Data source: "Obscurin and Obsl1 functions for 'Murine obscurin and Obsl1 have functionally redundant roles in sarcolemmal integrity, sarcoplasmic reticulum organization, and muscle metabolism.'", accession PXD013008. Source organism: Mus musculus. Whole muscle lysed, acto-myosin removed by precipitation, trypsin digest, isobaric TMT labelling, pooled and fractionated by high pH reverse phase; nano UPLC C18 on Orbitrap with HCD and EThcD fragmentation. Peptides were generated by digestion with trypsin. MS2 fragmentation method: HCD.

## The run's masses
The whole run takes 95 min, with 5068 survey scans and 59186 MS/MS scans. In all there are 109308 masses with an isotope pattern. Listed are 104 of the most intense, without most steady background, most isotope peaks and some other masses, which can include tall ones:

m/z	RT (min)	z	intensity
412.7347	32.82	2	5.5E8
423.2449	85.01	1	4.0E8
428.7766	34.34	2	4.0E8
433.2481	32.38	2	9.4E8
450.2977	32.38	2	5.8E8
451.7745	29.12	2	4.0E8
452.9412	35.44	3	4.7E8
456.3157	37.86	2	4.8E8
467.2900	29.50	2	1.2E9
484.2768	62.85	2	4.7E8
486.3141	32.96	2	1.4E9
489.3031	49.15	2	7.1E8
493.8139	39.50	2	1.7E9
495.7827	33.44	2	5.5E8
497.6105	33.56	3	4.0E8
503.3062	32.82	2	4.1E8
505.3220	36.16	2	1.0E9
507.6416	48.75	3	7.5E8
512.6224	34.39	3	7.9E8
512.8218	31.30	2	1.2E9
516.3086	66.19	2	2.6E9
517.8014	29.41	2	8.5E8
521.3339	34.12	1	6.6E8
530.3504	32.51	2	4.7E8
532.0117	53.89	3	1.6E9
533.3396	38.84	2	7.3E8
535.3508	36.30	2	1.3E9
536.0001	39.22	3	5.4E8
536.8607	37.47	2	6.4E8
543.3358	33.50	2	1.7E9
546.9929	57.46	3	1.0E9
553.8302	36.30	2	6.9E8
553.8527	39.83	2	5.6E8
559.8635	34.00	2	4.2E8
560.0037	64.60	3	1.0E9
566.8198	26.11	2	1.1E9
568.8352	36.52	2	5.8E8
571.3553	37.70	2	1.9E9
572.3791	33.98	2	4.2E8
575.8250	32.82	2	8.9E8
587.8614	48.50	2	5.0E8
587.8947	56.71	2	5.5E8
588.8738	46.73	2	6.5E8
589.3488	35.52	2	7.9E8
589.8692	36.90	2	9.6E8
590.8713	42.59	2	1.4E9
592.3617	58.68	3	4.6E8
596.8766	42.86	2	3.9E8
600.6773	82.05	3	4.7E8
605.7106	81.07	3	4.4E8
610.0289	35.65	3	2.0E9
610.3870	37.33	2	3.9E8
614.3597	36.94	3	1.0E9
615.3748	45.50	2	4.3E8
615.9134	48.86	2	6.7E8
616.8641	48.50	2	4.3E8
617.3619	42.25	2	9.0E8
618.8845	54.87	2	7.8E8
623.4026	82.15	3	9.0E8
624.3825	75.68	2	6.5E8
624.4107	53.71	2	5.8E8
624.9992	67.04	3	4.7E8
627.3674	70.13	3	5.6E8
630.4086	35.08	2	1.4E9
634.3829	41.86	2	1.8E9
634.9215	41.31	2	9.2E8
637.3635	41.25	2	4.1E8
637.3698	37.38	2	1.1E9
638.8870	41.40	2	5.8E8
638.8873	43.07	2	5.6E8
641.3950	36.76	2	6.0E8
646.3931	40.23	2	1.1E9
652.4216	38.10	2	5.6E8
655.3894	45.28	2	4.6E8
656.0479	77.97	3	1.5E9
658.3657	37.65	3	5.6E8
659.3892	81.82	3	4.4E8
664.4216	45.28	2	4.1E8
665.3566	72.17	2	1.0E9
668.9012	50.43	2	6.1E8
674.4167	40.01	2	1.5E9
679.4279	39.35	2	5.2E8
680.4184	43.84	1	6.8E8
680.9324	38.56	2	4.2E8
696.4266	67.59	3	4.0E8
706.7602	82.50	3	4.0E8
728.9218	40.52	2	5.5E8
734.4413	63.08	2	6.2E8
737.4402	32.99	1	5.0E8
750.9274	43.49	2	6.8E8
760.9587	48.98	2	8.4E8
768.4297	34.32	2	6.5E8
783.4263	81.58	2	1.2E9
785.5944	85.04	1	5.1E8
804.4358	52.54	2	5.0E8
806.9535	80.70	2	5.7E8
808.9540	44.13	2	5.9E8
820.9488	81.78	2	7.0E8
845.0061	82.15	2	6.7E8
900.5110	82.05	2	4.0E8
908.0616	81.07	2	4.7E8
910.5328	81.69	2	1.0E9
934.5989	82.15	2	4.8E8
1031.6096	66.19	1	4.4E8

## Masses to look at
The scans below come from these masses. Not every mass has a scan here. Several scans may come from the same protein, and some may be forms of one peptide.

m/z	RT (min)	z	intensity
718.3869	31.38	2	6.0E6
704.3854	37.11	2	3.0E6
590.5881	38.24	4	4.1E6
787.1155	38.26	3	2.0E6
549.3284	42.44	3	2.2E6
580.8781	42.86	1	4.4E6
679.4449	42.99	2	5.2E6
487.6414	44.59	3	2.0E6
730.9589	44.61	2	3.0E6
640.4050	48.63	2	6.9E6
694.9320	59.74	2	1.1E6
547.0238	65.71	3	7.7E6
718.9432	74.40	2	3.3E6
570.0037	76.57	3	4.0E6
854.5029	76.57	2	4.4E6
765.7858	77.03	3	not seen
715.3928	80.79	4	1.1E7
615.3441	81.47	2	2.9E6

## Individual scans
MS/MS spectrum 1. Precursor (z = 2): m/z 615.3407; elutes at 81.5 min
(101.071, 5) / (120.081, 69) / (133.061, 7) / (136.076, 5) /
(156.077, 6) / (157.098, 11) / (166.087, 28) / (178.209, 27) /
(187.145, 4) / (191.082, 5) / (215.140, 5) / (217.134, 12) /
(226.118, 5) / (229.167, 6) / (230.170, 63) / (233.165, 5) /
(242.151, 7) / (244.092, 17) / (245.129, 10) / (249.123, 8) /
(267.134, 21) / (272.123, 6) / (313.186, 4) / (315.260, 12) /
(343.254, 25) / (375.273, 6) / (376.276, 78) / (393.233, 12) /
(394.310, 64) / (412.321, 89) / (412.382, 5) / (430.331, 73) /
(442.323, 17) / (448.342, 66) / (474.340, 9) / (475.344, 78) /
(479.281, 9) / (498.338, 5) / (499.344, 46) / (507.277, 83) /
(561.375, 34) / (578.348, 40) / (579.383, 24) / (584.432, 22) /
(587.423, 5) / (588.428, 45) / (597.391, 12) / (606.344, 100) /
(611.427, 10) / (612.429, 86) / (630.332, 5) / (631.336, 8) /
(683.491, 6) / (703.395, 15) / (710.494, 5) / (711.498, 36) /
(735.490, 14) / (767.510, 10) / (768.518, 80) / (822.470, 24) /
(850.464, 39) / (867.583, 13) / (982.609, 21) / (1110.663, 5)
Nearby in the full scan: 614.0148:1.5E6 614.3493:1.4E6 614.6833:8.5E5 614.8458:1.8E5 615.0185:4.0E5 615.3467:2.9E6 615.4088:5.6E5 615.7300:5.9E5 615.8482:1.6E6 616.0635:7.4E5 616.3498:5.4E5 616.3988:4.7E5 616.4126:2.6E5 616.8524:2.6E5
Top hit: [TMT6plex]-YNVPFLTF
Match probability: 99%
Source protein: Elongation factor G, mitochondrial (Gfm1, Q8K0D5)
What each peak is: 120.081 immonium F, 136.076 immonium Y, 166.087 y(1), 230.170 whole tag, 249.123 y(2)-18, 267.134 y(2), 393.233 b(1), 479.281 a(2), 507.277 b(2), 578.348 a(3), 606.344 b(3), 703.395 b(4), 822.470 a(5), 850.464 b(5)

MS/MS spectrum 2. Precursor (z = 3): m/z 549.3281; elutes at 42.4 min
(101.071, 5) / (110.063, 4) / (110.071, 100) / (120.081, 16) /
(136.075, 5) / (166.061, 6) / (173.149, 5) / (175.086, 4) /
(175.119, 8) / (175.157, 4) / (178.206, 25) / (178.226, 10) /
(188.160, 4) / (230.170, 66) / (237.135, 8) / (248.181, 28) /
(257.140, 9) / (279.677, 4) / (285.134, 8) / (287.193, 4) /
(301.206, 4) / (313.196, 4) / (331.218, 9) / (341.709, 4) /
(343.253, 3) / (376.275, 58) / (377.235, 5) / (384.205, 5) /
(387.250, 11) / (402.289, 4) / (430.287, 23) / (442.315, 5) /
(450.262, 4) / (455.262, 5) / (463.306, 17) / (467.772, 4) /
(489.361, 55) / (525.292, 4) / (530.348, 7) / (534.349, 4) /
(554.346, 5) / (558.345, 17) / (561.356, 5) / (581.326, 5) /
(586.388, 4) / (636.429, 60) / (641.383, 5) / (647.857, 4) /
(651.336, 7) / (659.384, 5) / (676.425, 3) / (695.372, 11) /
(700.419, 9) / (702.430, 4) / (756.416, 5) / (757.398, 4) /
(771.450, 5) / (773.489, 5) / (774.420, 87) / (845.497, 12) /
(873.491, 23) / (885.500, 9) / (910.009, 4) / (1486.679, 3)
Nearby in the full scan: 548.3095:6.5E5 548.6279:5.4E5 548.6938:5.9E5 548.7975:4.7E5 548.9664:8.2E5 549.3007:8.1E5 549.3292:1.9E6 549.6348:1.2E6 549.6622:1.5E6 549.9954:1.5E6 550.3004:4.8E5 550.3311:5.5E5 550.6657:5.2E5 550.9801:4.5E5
Top hit: [TMT6plex]-TVQTDVHFLK[TMT6plex]
Match probability: 99%
Source protein: Integrin alpha-6 (Itga6, Q61739)
What each peak is: 101.071 immonium Q, 110.071 immonium H, 120.081 immonium F, 230.170 whole tag, 237.135 int(VH), 257.140 int(HF-28), 285.134 int(HF), 331.218 b(1), 376.275 y(1), 384.205 int(VHF), 387.250 y(4)^2, 402.289 a(2), 430.287 b(2), 489.361 y(2), 530.348 a(3), 558.345 b(3), 636.429 y(3), 641.383 b(4)-18, 756.416 b(5)-18, 757.398 b(5)-17, 773.489 y(4), 774.420 b(5), 845.497 a(6), 873.491 b(6)

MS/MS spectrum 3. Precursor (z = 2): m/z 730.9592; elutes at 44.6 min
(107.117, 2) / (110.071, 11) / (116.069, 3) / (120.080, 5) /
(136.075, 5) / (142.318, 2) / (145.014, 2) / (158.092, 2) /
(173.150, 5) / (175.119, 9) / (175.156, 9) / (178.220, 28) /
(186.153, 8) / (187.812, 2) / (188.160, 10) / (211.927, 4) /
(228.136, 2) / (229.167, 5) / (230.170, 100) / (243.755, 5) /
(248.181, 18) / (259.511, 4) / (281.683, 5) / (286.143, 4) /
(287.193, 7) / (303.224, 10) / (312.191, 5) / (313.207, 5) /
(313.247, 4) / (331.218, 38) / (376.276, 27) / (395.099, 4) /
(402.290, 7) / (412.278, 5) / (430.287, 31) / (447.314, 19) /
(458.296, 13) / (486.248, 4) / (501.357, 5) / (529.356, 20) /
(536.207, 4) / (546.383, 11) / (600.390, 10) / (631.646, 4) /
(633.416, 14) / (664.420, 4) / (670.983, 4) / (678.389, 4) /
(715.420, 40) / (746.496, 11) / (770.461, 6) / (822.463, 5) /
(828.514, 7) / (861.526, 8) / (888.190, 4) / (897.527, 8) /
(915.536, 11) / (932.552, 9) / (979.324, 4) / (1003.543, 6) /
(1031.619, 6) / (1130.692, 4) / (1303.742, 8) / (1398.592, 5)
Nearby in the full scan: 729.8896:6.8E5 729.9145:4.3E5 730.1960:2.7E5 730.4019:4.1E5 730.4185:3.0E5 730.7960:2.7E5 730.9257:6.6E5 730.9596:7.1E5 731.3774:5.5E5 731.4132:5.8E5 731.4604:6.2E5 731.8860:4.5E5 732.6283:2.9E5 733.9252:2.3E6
Top hit: [TMT6plex]-TVVADISVAK[TMT6plex]
Match probability: 99%
Source protein: Alcohol dehydrogenase class-3 (Adh5, P28474)
What each peak is: 230.170 whole tag, 286.143 int(VAD), 303.224 a(1), 331.218 b(1), 376.276 y(1), 402.290 a(2), 412.278 b(2)-18, 430.287 b(2), 447.314 y(2), 501.357 a(3), 529.356 b(3), 546.383 y(3), 600.390 b(4), 633.416 y(4), 715.420 b(5), 746.496 y(5), 828.514 b(6), 861.526 y(6), 897.527 b(7)-18, 915.536 b(7), 932.552 y(7), 1031.619 y(8), 1130.692 y(9)

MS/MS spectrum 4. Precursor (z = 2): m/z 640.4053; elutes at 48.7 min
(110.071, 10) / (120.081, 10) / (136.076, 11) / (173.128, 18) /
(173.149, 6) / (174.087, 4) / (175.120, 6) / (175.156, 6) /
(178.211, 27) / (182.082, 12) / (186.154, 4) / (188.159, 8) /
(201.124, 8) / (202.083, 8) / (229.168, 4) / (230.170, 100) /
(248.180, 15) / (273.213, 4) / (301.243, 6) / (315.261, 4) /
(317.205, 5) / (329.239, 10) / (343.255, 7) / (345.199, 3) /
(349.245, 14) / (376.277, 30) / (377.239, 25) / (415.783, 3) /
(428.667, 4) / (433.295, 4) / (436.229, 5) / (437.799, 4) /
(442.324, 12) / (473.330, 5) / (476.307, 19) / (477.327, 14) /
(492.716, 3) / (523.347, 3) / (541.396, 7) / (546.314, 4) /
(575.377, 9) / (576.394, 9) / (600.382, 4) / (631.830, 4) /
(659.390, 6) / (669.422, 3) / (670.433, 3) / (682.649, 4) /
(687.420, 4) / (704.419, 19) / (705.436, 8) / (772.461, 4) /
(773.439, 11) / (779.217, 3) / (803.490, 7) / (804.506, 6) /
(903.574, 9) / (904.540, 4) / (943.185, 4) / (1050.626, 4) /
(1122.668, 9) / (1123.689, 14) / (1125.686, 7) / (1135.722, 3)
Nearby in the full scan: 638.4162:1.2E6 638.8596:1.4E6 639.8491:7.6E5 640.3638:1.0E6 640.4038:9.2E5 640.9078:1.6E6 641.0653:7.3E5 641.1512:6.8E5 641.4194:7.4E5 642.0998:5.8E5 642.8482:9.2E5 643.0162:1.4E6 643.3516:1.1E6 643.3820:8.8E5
Top hit: [TMT6plex]-FVVEVTK[TMT6plex]
Match probability: 99%
Source protein: Complement component 1 Q subcomponent-binding protein, mitochondrial (C1qbp, O35658)
What each peak is: 120.081 immonium F, 230.170 whole tag, 349.245 a(1), 376.277 y(1), 377.239 b(1), 476.307 b(2), 477.327 y(2), 575.377 b(3), 576.394 y(3), 687.420 y(4)-18, 704.419 b(4), 705.436 y(4), 803.490 b(5), 804.506 y(5), 903.574 y(6), 904.540 b(6)

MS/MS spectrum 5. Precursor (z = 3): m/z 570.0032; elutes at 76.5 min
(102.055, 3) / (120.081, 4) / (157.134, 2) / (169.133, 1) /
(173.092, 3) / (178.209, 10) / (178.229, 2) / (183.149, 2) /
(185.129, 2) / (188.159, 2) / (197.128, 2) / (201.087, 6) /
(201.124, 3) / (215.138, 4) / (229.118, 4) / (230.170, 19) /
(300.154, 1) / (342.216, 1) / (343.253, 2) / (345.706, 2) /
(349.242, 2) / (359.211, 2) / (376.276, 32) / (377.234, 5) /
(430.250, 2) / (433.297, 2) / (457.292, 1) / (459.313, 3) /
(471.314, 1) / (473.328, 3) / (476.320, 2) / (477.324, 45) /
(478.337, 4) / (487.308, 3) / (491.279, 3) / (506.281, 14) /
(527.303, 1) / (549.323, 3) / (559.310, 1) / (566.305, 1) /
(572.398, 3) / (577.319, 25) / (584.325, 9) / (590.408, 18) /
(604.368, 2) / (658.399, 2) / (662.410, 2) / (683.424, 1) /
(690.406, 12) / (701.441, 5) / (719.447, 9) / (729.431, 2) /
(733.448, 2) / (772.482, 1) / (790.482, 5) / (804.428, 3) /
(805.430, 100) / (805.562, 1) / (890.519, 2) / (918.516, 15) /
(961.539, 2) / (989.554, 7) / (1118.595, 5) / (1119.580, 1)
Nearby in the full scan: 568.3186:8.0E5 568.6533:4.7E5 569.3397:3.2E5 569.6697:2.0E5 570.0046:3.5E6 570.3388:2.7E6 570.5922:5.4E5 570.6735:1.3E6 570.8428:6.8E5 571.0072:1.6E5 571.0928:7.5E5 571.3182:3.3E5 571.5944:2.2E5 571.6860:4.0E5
Top hit: [TMT6plex]-FEALDLAELTK[TMT6plex]
Match probability: 99%
Source protein: FUN14 domain-containing protein 2 (Fundc2, Q9D6K8)
What each peak is: 102.055 immonium E, 120.081 immonium F, 157.134 int(AL-28), 173.092 int(EA-28), 185.129 int(AL), 197.128 int(LT-18), 201.087 int(EA), 201.124 int(LD-28), 215.138 int(LT), 229.118 int(LD), 230.170 whole tag, 300.154 int(ALD), 349.242 a(1), 376.276 y(1), 377.234 b(1), 459.313 y(2)-18, 477.324 y(2), 506.281 b(2), 549.323 a(3), 559.310 b(3)-18, 572.398 y(3)-18, 577.319 b(3), 590.408 y(3), 662.410 a(4), 690.406 b(4), 701.441 y(4)-18, 719.447 y(4), 772.482 y(5)-18, 790.482 y(5), 805.430 b(5), 890.519 a(6), 918.516 b(6), 989.554 b(7), 1118.595 b(8)

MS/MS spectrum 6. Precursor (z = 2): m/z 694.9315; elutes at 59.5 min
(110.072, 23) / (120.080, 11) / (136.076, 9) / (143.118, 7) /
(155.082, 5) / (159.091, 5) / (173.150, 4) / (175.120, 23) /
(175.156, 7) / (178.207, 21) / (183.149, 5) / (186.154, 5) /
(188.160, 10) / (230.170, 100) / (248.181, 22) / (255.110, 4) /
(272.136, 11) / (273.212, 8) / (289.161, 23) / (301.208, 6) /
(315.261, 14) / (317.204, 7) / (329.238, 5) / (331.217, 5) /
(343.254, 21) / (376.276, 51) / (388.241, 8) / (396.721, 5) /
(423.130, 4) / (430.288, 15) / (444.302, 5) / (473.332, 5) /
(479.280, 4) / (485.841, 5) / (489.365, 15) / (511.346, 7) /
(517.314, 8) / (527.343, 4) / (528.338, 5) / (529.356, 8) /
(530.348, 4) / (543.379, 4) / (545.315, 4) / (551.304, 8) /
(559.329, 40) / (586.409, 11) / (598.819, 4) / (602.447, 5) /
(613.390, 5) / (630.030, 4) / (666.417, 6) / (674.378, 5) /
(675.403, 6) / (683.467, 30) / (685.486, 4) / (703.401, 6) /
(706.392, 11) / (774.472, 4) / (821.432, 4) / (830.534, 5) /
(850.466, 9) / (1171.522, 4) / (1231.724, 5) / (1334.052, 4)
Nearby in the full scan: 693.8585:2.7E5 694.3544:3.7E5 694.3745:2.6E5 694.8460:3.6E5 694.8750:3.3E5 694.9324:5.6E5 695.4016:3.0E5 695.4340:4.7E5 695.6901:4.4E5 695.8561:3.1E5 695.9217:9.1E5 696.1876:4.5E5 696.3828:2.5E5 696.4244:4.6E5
Top hit: [TMT6plex]-LTDFPPIK[TMT6plex]
Match probability: 99%
Source protein: Branched-chain alpha-ketoacid dehydrogenase kinase (Bckdk, O55028)
What each peak is: 120.080 immonium F, 230.170 whole tag, 315.261 a(1), 343.254 b(1), 376.276 y(1), 444.302 b(2), 559.329 b(3), 586.409 y(3), 683.467 y(4), 706.392 b(4), 830.534 y(5)

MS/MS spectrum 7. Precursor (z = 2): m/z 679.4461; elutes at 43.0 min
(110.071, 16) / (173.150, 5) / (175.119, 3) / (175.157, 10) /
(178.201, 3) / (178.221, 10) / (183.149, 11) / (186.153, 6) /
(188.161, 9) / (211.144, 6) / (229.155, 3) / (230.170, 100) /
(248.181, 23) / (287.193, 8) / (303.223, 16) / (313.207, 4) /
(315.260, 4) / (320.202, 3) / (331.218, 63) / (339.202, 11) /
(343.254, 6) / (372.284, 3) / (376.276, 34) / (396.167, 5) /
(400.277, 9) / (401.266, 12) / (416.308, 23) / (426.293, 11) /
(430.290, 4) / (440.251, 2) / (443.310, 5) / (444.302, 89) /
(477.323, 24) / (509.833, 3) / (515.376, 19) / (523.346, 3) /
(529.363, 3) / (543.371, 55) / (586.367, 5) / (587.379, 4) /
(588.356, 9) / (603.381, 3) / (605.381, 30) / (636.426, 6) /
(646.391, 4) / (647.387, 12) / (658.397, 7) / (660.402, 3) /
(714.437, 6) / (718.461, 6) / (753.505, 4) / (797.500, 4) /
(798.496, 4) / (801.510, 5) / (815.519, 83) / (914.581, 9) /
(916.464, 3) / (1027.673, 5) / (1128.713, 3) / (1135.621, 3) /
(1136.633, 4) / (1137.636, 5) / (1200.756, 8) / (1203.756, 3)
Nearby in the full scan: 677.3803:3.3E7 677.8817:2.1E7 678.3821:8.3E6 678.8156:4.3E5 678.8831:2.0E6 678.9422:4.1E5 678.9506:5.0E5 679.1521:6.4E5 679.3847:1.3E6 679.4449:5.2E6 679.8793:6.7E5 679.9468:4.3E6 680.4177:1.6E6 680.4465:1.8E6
Top hit: [TMT6plex]-TLVPIQTK[TMT6plex]
Match probability: 99%
Source protein: Xaa-Pro aminopeptidase 1 (Xpnpep1, Q6P1B1)
What each peak is: 183.149 int(PI-28), 211.144 int(PI), 230.170 whole tag, 303.223 a(1), 331.218 b(1), 339.202 int(PIQ), 376.276 y(1), 416.308 a(2), 426.293 b(2)-18, 440.251 int(PIQT), 444.302 b(2), 477.323 y(2), 515.376 a(3), 543.371 b(3), 588.356 y(3)-17, 605.381 y(3), 718.461 y(4), 753.505 b(5), 798.496 y(5)-17, 815.519 y(5), 914.581 y(6), 1027.673 y(7)

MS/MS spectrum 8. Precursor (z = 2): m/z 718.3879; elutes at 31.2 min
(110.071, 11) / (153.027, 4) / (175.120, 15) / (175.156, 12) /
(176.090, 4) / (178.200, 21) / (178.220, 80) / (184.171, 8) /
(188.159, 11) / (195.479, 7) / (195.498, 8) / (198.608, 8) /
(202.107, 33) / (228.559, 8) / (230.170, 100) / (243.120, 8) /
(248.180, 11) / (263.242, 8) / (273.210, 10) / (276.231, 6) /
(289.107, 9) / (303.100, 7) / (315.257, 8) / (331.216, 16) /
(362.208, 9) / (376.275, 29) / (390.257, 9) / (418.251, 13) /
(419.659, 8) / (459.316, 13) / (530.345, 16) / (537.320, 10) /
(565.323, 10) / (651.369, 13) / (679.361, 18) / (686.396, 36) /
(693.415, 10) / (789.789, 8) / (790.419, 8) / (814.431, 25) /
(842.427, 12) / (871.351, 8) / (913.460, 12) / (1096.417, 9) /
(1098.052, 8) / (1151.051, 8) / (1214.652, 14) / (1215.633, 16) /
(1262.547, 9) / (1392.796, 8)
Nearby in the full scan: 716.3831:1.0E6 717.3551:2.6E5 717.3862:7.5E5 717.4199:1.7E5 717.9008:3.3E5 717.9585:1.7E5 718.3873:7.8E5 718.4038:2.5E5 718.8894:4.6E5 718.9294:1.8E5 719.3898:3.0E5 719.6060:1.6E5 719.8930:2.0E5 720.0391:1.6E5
Top hit: [TMT6plex]-TSFNYAM[Oxidation]K[TMT6plex]
Match probability: 99%
Source protein: NAD(P)H dehydrogenase [quinone] 1 (Nqo1, Q64669)
What each peak is: 230.170 whole tag, 331.216 b(1), 376.275 y(1), 390.257 a(2), 418.251 b(2), 459.316 y(2)-64, 537.320 a(3), 565.323 b(3), 651.369 a(4), 679.361 b(4), 693.415 y(4)-64, 814.431 a(5), 842.427 b(5), 913.460 b(6)

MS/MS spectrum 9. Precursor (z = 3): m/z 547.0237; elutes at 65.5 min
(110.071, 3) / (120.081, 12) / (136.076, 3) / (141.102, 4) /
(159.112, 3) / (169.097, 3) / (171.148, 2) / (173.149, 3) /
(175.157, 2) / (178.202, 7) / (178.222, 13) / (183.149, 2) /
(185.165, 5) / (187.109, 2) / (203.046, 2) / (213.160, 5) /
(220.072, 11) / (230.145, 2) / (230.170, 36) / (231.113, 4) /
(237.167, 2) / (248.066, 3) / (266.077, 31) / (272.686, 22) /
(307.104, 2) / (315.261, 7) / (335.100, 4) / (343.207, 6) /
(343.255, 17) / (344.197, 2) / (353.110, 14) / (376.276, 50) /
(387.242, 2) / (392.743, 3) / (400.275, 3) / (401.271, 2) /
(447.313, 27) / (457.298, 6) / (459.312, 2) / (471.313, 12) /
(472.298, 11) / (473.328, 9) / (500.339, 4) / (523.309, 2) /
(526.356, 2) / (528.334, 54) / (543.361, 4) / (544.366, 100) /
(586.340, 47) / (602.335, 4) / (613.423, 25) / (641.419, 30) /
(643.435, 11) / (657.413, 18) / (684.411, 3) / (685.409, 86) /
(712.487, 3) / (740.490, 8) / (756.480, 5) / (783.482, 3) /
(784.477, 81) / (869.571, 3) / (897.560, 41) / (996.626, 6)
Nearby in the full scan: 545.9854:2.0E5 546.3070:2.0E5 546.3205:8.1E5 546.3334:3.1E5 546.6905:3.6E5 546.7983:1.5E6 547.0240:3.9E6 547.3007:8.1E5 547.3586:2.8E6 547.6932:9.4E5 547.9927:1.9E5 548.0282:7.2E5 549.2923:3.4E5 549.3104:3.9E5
Top hit: [TMT6plex]-IENVVLVVPAK[TMT6plex]
Match probability: 99%
Source protein: Xaa-Pro aminopeptidase 1 (Xpnpep1, Q6P1B1)
What each peak is: 141.102 int(PA-28), 169.097 int(PA), 185.165 int(VL-28), 213.160 int(VL), 230.170 whole tag, 272.686 y(3)^2, 315.261 a(1), 343.255 b(1), 376.276 y(1), 447.313 y(2), 472.298 b(2), 526.356 y(3)-18, 544.366 y(3), 586.340 b(3), 643.435 y(4), 657.413 a(4), 685.409 b(4), 756.480 a(5), 784.477 b(5), 869.571 a(6), 897.560 b(6), 996.626 b(7)

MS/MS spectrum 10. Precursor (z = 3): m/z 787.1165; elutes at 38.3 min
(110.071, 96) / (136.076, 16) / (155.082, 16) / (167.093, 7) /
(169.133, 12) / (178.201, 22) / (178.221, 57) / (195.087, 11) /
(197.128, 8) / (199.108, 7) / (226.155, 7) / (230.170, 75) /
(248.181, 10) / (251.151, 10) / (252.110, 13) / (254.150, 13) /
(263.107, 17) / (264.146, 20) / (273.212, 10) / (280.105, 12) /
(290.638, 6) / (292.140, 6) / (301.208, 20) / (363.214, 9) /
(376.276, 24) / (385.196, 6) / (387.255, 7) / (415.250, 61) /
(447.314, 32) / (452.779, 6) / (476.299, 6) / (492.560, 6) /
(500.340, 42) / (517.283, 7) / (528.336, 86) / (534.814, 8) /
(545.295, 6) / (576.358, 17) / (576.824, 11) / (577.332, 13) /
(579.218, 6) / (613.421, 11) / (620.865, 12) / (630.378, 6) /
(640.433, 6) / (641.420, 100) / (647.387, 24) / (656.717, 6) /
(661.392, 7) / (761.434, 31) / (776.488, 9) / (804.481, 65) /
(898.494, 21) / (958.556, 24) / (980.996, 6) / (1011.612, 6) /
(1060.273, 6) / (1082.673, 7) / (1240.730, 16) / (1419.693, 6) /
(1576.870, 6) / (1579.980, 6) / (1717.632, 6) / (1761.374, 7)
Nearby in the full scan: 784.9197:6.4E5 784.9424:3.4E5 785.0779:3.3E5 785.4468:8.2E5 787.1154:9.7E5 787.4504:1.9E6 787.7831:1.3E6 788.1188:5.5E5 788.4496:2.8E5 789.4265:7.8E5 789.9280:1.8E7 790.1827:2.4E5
Top hit: [TMT6plex]-ANIIYPGHGPVIHNAEAK[TMT6plex]
Match probability: 99%
Source protein: Endoribonuclease LACTB2 (Lactb2, Q99KR3)
What each peak is: 110.071 immonium H, 136.076 immonium Y, 155.082 int(PG), 167.093 int(GH-28), 169.133 int(PV-28), 195.087 int(GH), 197.128 int(PV), 230.170 whole tag, 251.151 int(IH), 252.110 int(HN), 254.150 int(GPV), 273.212 a(1), 292.140 int(PGH), 301.208 b(1), 376.276 y(1), 387.255 a(2), 415.250 b(2), 447.314 y(2), 500.340 a(3), 528.336 b(3), 576.358 y(3), 576.824 b(9)^2, 613.421 a(4), 641.420 b(4), 647.387 y(4), 761.434 y(5), 776.488 a(5), 804.481 b(5), 898.494 y(6), 958.556 b(7)

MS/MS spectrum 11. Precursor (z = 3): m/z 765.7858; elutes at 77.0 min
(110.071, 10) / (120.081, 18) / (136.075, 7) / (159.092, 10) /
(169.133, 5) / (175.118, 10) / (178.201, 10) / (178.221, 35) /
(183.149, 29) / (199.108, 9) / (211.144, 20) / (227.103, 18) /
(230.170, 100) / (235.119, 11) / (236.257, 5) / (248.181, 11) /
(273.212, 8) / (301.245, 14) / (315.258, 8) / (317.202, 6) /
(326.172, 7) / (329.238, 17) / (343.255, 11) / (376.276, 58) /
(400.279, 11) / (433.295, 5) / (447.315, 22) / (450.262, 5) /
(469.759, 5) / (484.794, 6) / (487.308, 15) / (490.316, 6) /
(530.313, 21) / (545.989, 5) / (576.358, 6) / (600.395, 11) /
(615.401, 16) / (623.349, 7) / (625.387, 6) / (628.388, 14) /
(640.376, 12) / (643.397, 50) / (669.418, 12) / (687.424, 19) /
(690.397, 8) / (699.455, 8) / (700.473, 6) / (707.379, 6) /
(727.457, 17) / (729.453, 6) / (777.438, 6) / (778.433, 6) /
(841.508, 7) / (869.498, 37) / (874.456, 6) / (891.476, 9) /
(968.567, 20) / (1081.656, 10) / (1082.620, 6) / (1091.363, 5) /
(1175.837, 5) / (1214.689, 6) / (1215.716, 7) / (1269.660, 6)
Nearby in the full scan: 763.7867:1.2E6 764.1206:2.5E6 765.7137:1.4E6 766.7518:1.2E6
Top hit: [TMT6plex]-VNSLPEVLPILNSNEAK[TMT6plex]
Match probability: 99%
Source protein: Integrin alpha-6 (Itga6, Q61739)
What each peak is: 230.170 whole tag, 301.245 a(1), 326.172 int(PEV), 329.238 b(1), 376.276 y(1), 447.315 y(2), 530.313 b(3), 576.358 y(3), 615.401 a(4), 625.387 b(4)-18, 643.397 b(4), 690.397 y(4), 777.438 y(5), 778.433 y(12)^2, 869.498 b(6), 874.456 y(6)-17, 891.476 y(6), 968.567 b(7), 1081.656 b(8), 1214.689 y(9)

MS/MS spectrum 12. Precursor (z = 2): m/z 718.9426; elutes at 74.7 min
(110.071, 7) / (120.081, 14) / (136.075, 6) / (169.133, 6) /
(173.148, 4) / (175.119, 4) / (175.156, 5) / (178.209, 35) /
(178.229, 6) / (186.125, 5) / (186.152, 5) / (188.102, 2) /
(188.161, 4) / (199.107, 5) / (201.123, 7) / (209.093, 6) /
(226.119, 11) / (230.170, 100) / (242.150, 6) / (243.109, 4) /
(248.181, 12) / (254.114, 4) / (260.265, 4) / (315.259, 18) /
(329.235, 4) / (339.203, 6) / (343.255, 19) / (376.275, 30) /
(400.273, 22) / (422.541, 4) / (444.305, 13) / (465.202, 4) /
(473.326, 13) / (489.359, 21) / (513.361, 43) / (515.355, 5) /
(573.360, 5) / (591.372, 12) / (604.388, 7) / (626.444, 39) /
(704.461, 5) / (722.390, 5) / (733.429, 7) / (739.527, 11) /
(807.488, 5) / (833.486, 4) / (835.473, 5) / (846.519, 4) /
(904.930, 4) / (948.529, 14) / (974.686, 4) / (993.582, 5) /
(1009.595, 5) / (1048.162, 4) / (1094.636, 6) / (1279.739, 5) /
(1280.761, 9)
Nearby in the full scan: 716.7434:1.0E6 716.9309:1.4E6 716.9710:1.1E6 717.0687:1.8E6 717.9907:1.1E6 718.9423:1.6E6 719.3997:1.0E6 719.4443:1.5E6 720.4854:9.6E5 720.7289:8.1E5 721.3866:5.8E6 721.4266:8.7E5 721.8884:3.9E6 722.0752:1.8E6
Top hit: [TMT6plex]-ITFLEDLK[TMT6plex]
Match probability: 99%
Source protein: Complement component 1 Q subcomponent-binding protein, mitochondrial (C1qbp, O35658)
What each peak is: 120.081 immonium F, 230.170 whole tag, 315.259 a(1), 343.255 b(1), 376.275 y(1), 444.305 b(2), 489.359 y(2), 573.360 b(3)-18, 591.372 b(3), 604.388 y(3), 704.461 b(4), 733.429 y(4), 833.486 b(5), 846.519 y(5), 948.529 b(6), 993.582 y(6), 1094.636 y(7)

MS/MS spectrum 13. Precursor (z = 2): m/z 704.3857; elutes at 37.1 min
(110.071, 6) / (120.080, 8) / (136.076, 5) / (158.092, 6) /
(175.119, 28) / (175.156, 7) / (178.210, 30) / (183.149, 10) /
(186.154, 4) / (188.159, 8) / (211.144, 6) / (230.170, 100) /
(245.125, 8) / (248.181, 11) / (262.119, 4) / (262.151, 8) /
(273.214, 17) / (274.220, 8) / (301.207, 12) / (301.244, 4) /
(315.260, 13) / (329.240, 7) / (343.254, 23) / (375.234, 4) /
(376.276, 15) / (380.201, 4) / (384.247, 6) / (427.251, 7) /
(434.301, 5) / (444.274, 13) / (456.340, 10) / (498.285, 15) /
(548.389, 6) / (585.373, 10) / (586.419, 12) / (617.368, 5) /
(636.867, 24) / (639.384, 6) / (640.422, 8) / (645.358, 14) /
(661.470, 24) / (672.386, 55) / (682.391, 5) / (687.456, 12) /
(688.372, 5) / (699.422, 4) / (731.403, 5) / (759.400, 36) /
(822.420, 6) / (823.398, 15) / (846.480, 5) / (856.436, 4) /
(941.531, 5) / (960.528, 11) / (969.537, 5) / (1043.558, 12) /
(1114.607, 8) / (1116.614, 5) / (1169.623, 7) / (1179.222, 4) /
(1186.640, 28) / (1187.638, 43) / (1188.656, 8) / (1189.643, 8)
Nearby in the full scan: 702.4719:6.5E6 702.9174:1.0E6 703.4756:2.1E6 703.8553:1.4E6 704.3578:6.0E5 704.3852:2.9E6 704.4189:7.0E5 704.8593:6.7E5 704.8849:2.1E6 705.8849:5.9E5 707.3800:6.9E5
Top hit: [TMT6plex]-AM[Oxidation]NFNPIISR
Match probability: 99%
Source protein: NAD(P)H dehydrogenase [quinone] 1 (Nqo1, Q64669)
What each peak is: 120.080 immonium F, 158.092 y(1)-17, 175.119 y(1), 230.170 whole tag, 245.125 y(2)-17, 262.151 y(2), 273.214 a(1), 301.207 b(1), 375.234 y(3), 384.247 b(2)-64, 498.285 b(3)-64, 585.373 y(5), 645.358 b(4)-64, 672.386 p-64^2, 682.391 y(6)-17, 699.422 y(6), 759.400 b(5)-64, 823.398 b(5), 846.480 y(7), 960.528 y(8), 969.537 b(7)-64, 1043.558 y(9)-64

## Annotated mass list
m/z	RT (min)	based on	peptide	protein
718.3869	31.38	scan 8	[TMT6plex]-TSFNYAM[Oxidation]K[TMT6plex]	Nqo1
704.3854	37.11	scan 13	[TMT6plex]-AM[Oxidation]NFNPIISR	Nqo1
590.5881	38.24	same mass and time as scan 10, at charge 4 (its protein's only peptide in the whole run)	[TMT6plex]-ANIIYPGHGPVIHNAEAK[TMT6plex]	Lactb2 (rests on one peptide)
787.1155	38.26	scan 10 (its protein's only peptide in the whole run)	[TMT6plex]-ANIIYPGHGPVIHNAEAK[TMT6plex]	Lactb2 (rests on one peptide)
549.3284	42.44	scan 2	[TMT6plex]-TVQTDVHFLK[TMT6plex]	Itga6
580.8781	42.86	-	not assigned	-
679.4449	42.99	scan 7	[TMT6plex]-TLVPIQTK[TMT6plex]	Xpnpep1
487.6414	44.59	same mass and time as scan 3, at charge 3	[TMT6plex]-TVVADISVAK[TMT6plex]	Adh5
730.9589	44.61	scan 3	[TMT6plex]-TVVADISVAK[TMT6plex]	Adh5
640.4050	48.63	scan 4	[TMT6plex]-FVVEVTK[TMT6plex]	C1qbp
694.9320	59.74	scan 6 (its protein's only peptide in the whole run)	[TMT6plex]-LTDFPPIK[TMT6plex]	Bckdk (rests on one peptide)
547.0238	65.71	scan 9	[TMT6plex]-IENVVLVVPAK[TMT6plex]	Xpnpep1
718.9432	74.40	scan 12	[TMT6plex]-ITFLEDLK[TMT6plex]	C1qbp
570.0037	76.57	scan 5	[TMT6plex]-FEALDLAELTK[TMT6plex]	Fundc2
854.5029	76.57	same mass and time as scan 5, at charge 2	[TMT6plex]-FEALDLAELTK[TMT6plex]	Fundc2
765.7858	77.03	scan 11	[TMT6plex]-VNSLPEVLPILNSNEAK[TMT6plex]	Itga6
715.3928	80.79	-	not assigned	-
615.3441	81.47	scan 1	[TMT6plex]-YNVPFLTF	Gfm1

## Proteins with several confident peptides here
- Scans 2 and 11: 2 peptides of Integrin alpha-6 (Itga6, Q61739). These scans cover residues 597-623 of its 1091 residues.
- Scans 4 and 12: 2 peptides of Complement component 1 Q subcomponent-binding protein, mitochondrial (C1qbp, O35658). These scans cover residues 165-171 and 265-272 of its 278 residues.
- Scans 7 and 9: 2 peptides of Xaa-Pro aminopeptidase 1 (Xpnpep1, Q6P1B1). These scans cover residues 536-546 and 563-570 of its 623 residues.
- Scans 8 and 13: 2 peptides of NAD(P)H dehydrogenase [quinone] 1 (Nqo1, Q64669). These scans cover residues 16-23 and 44-53 of its 274 residues.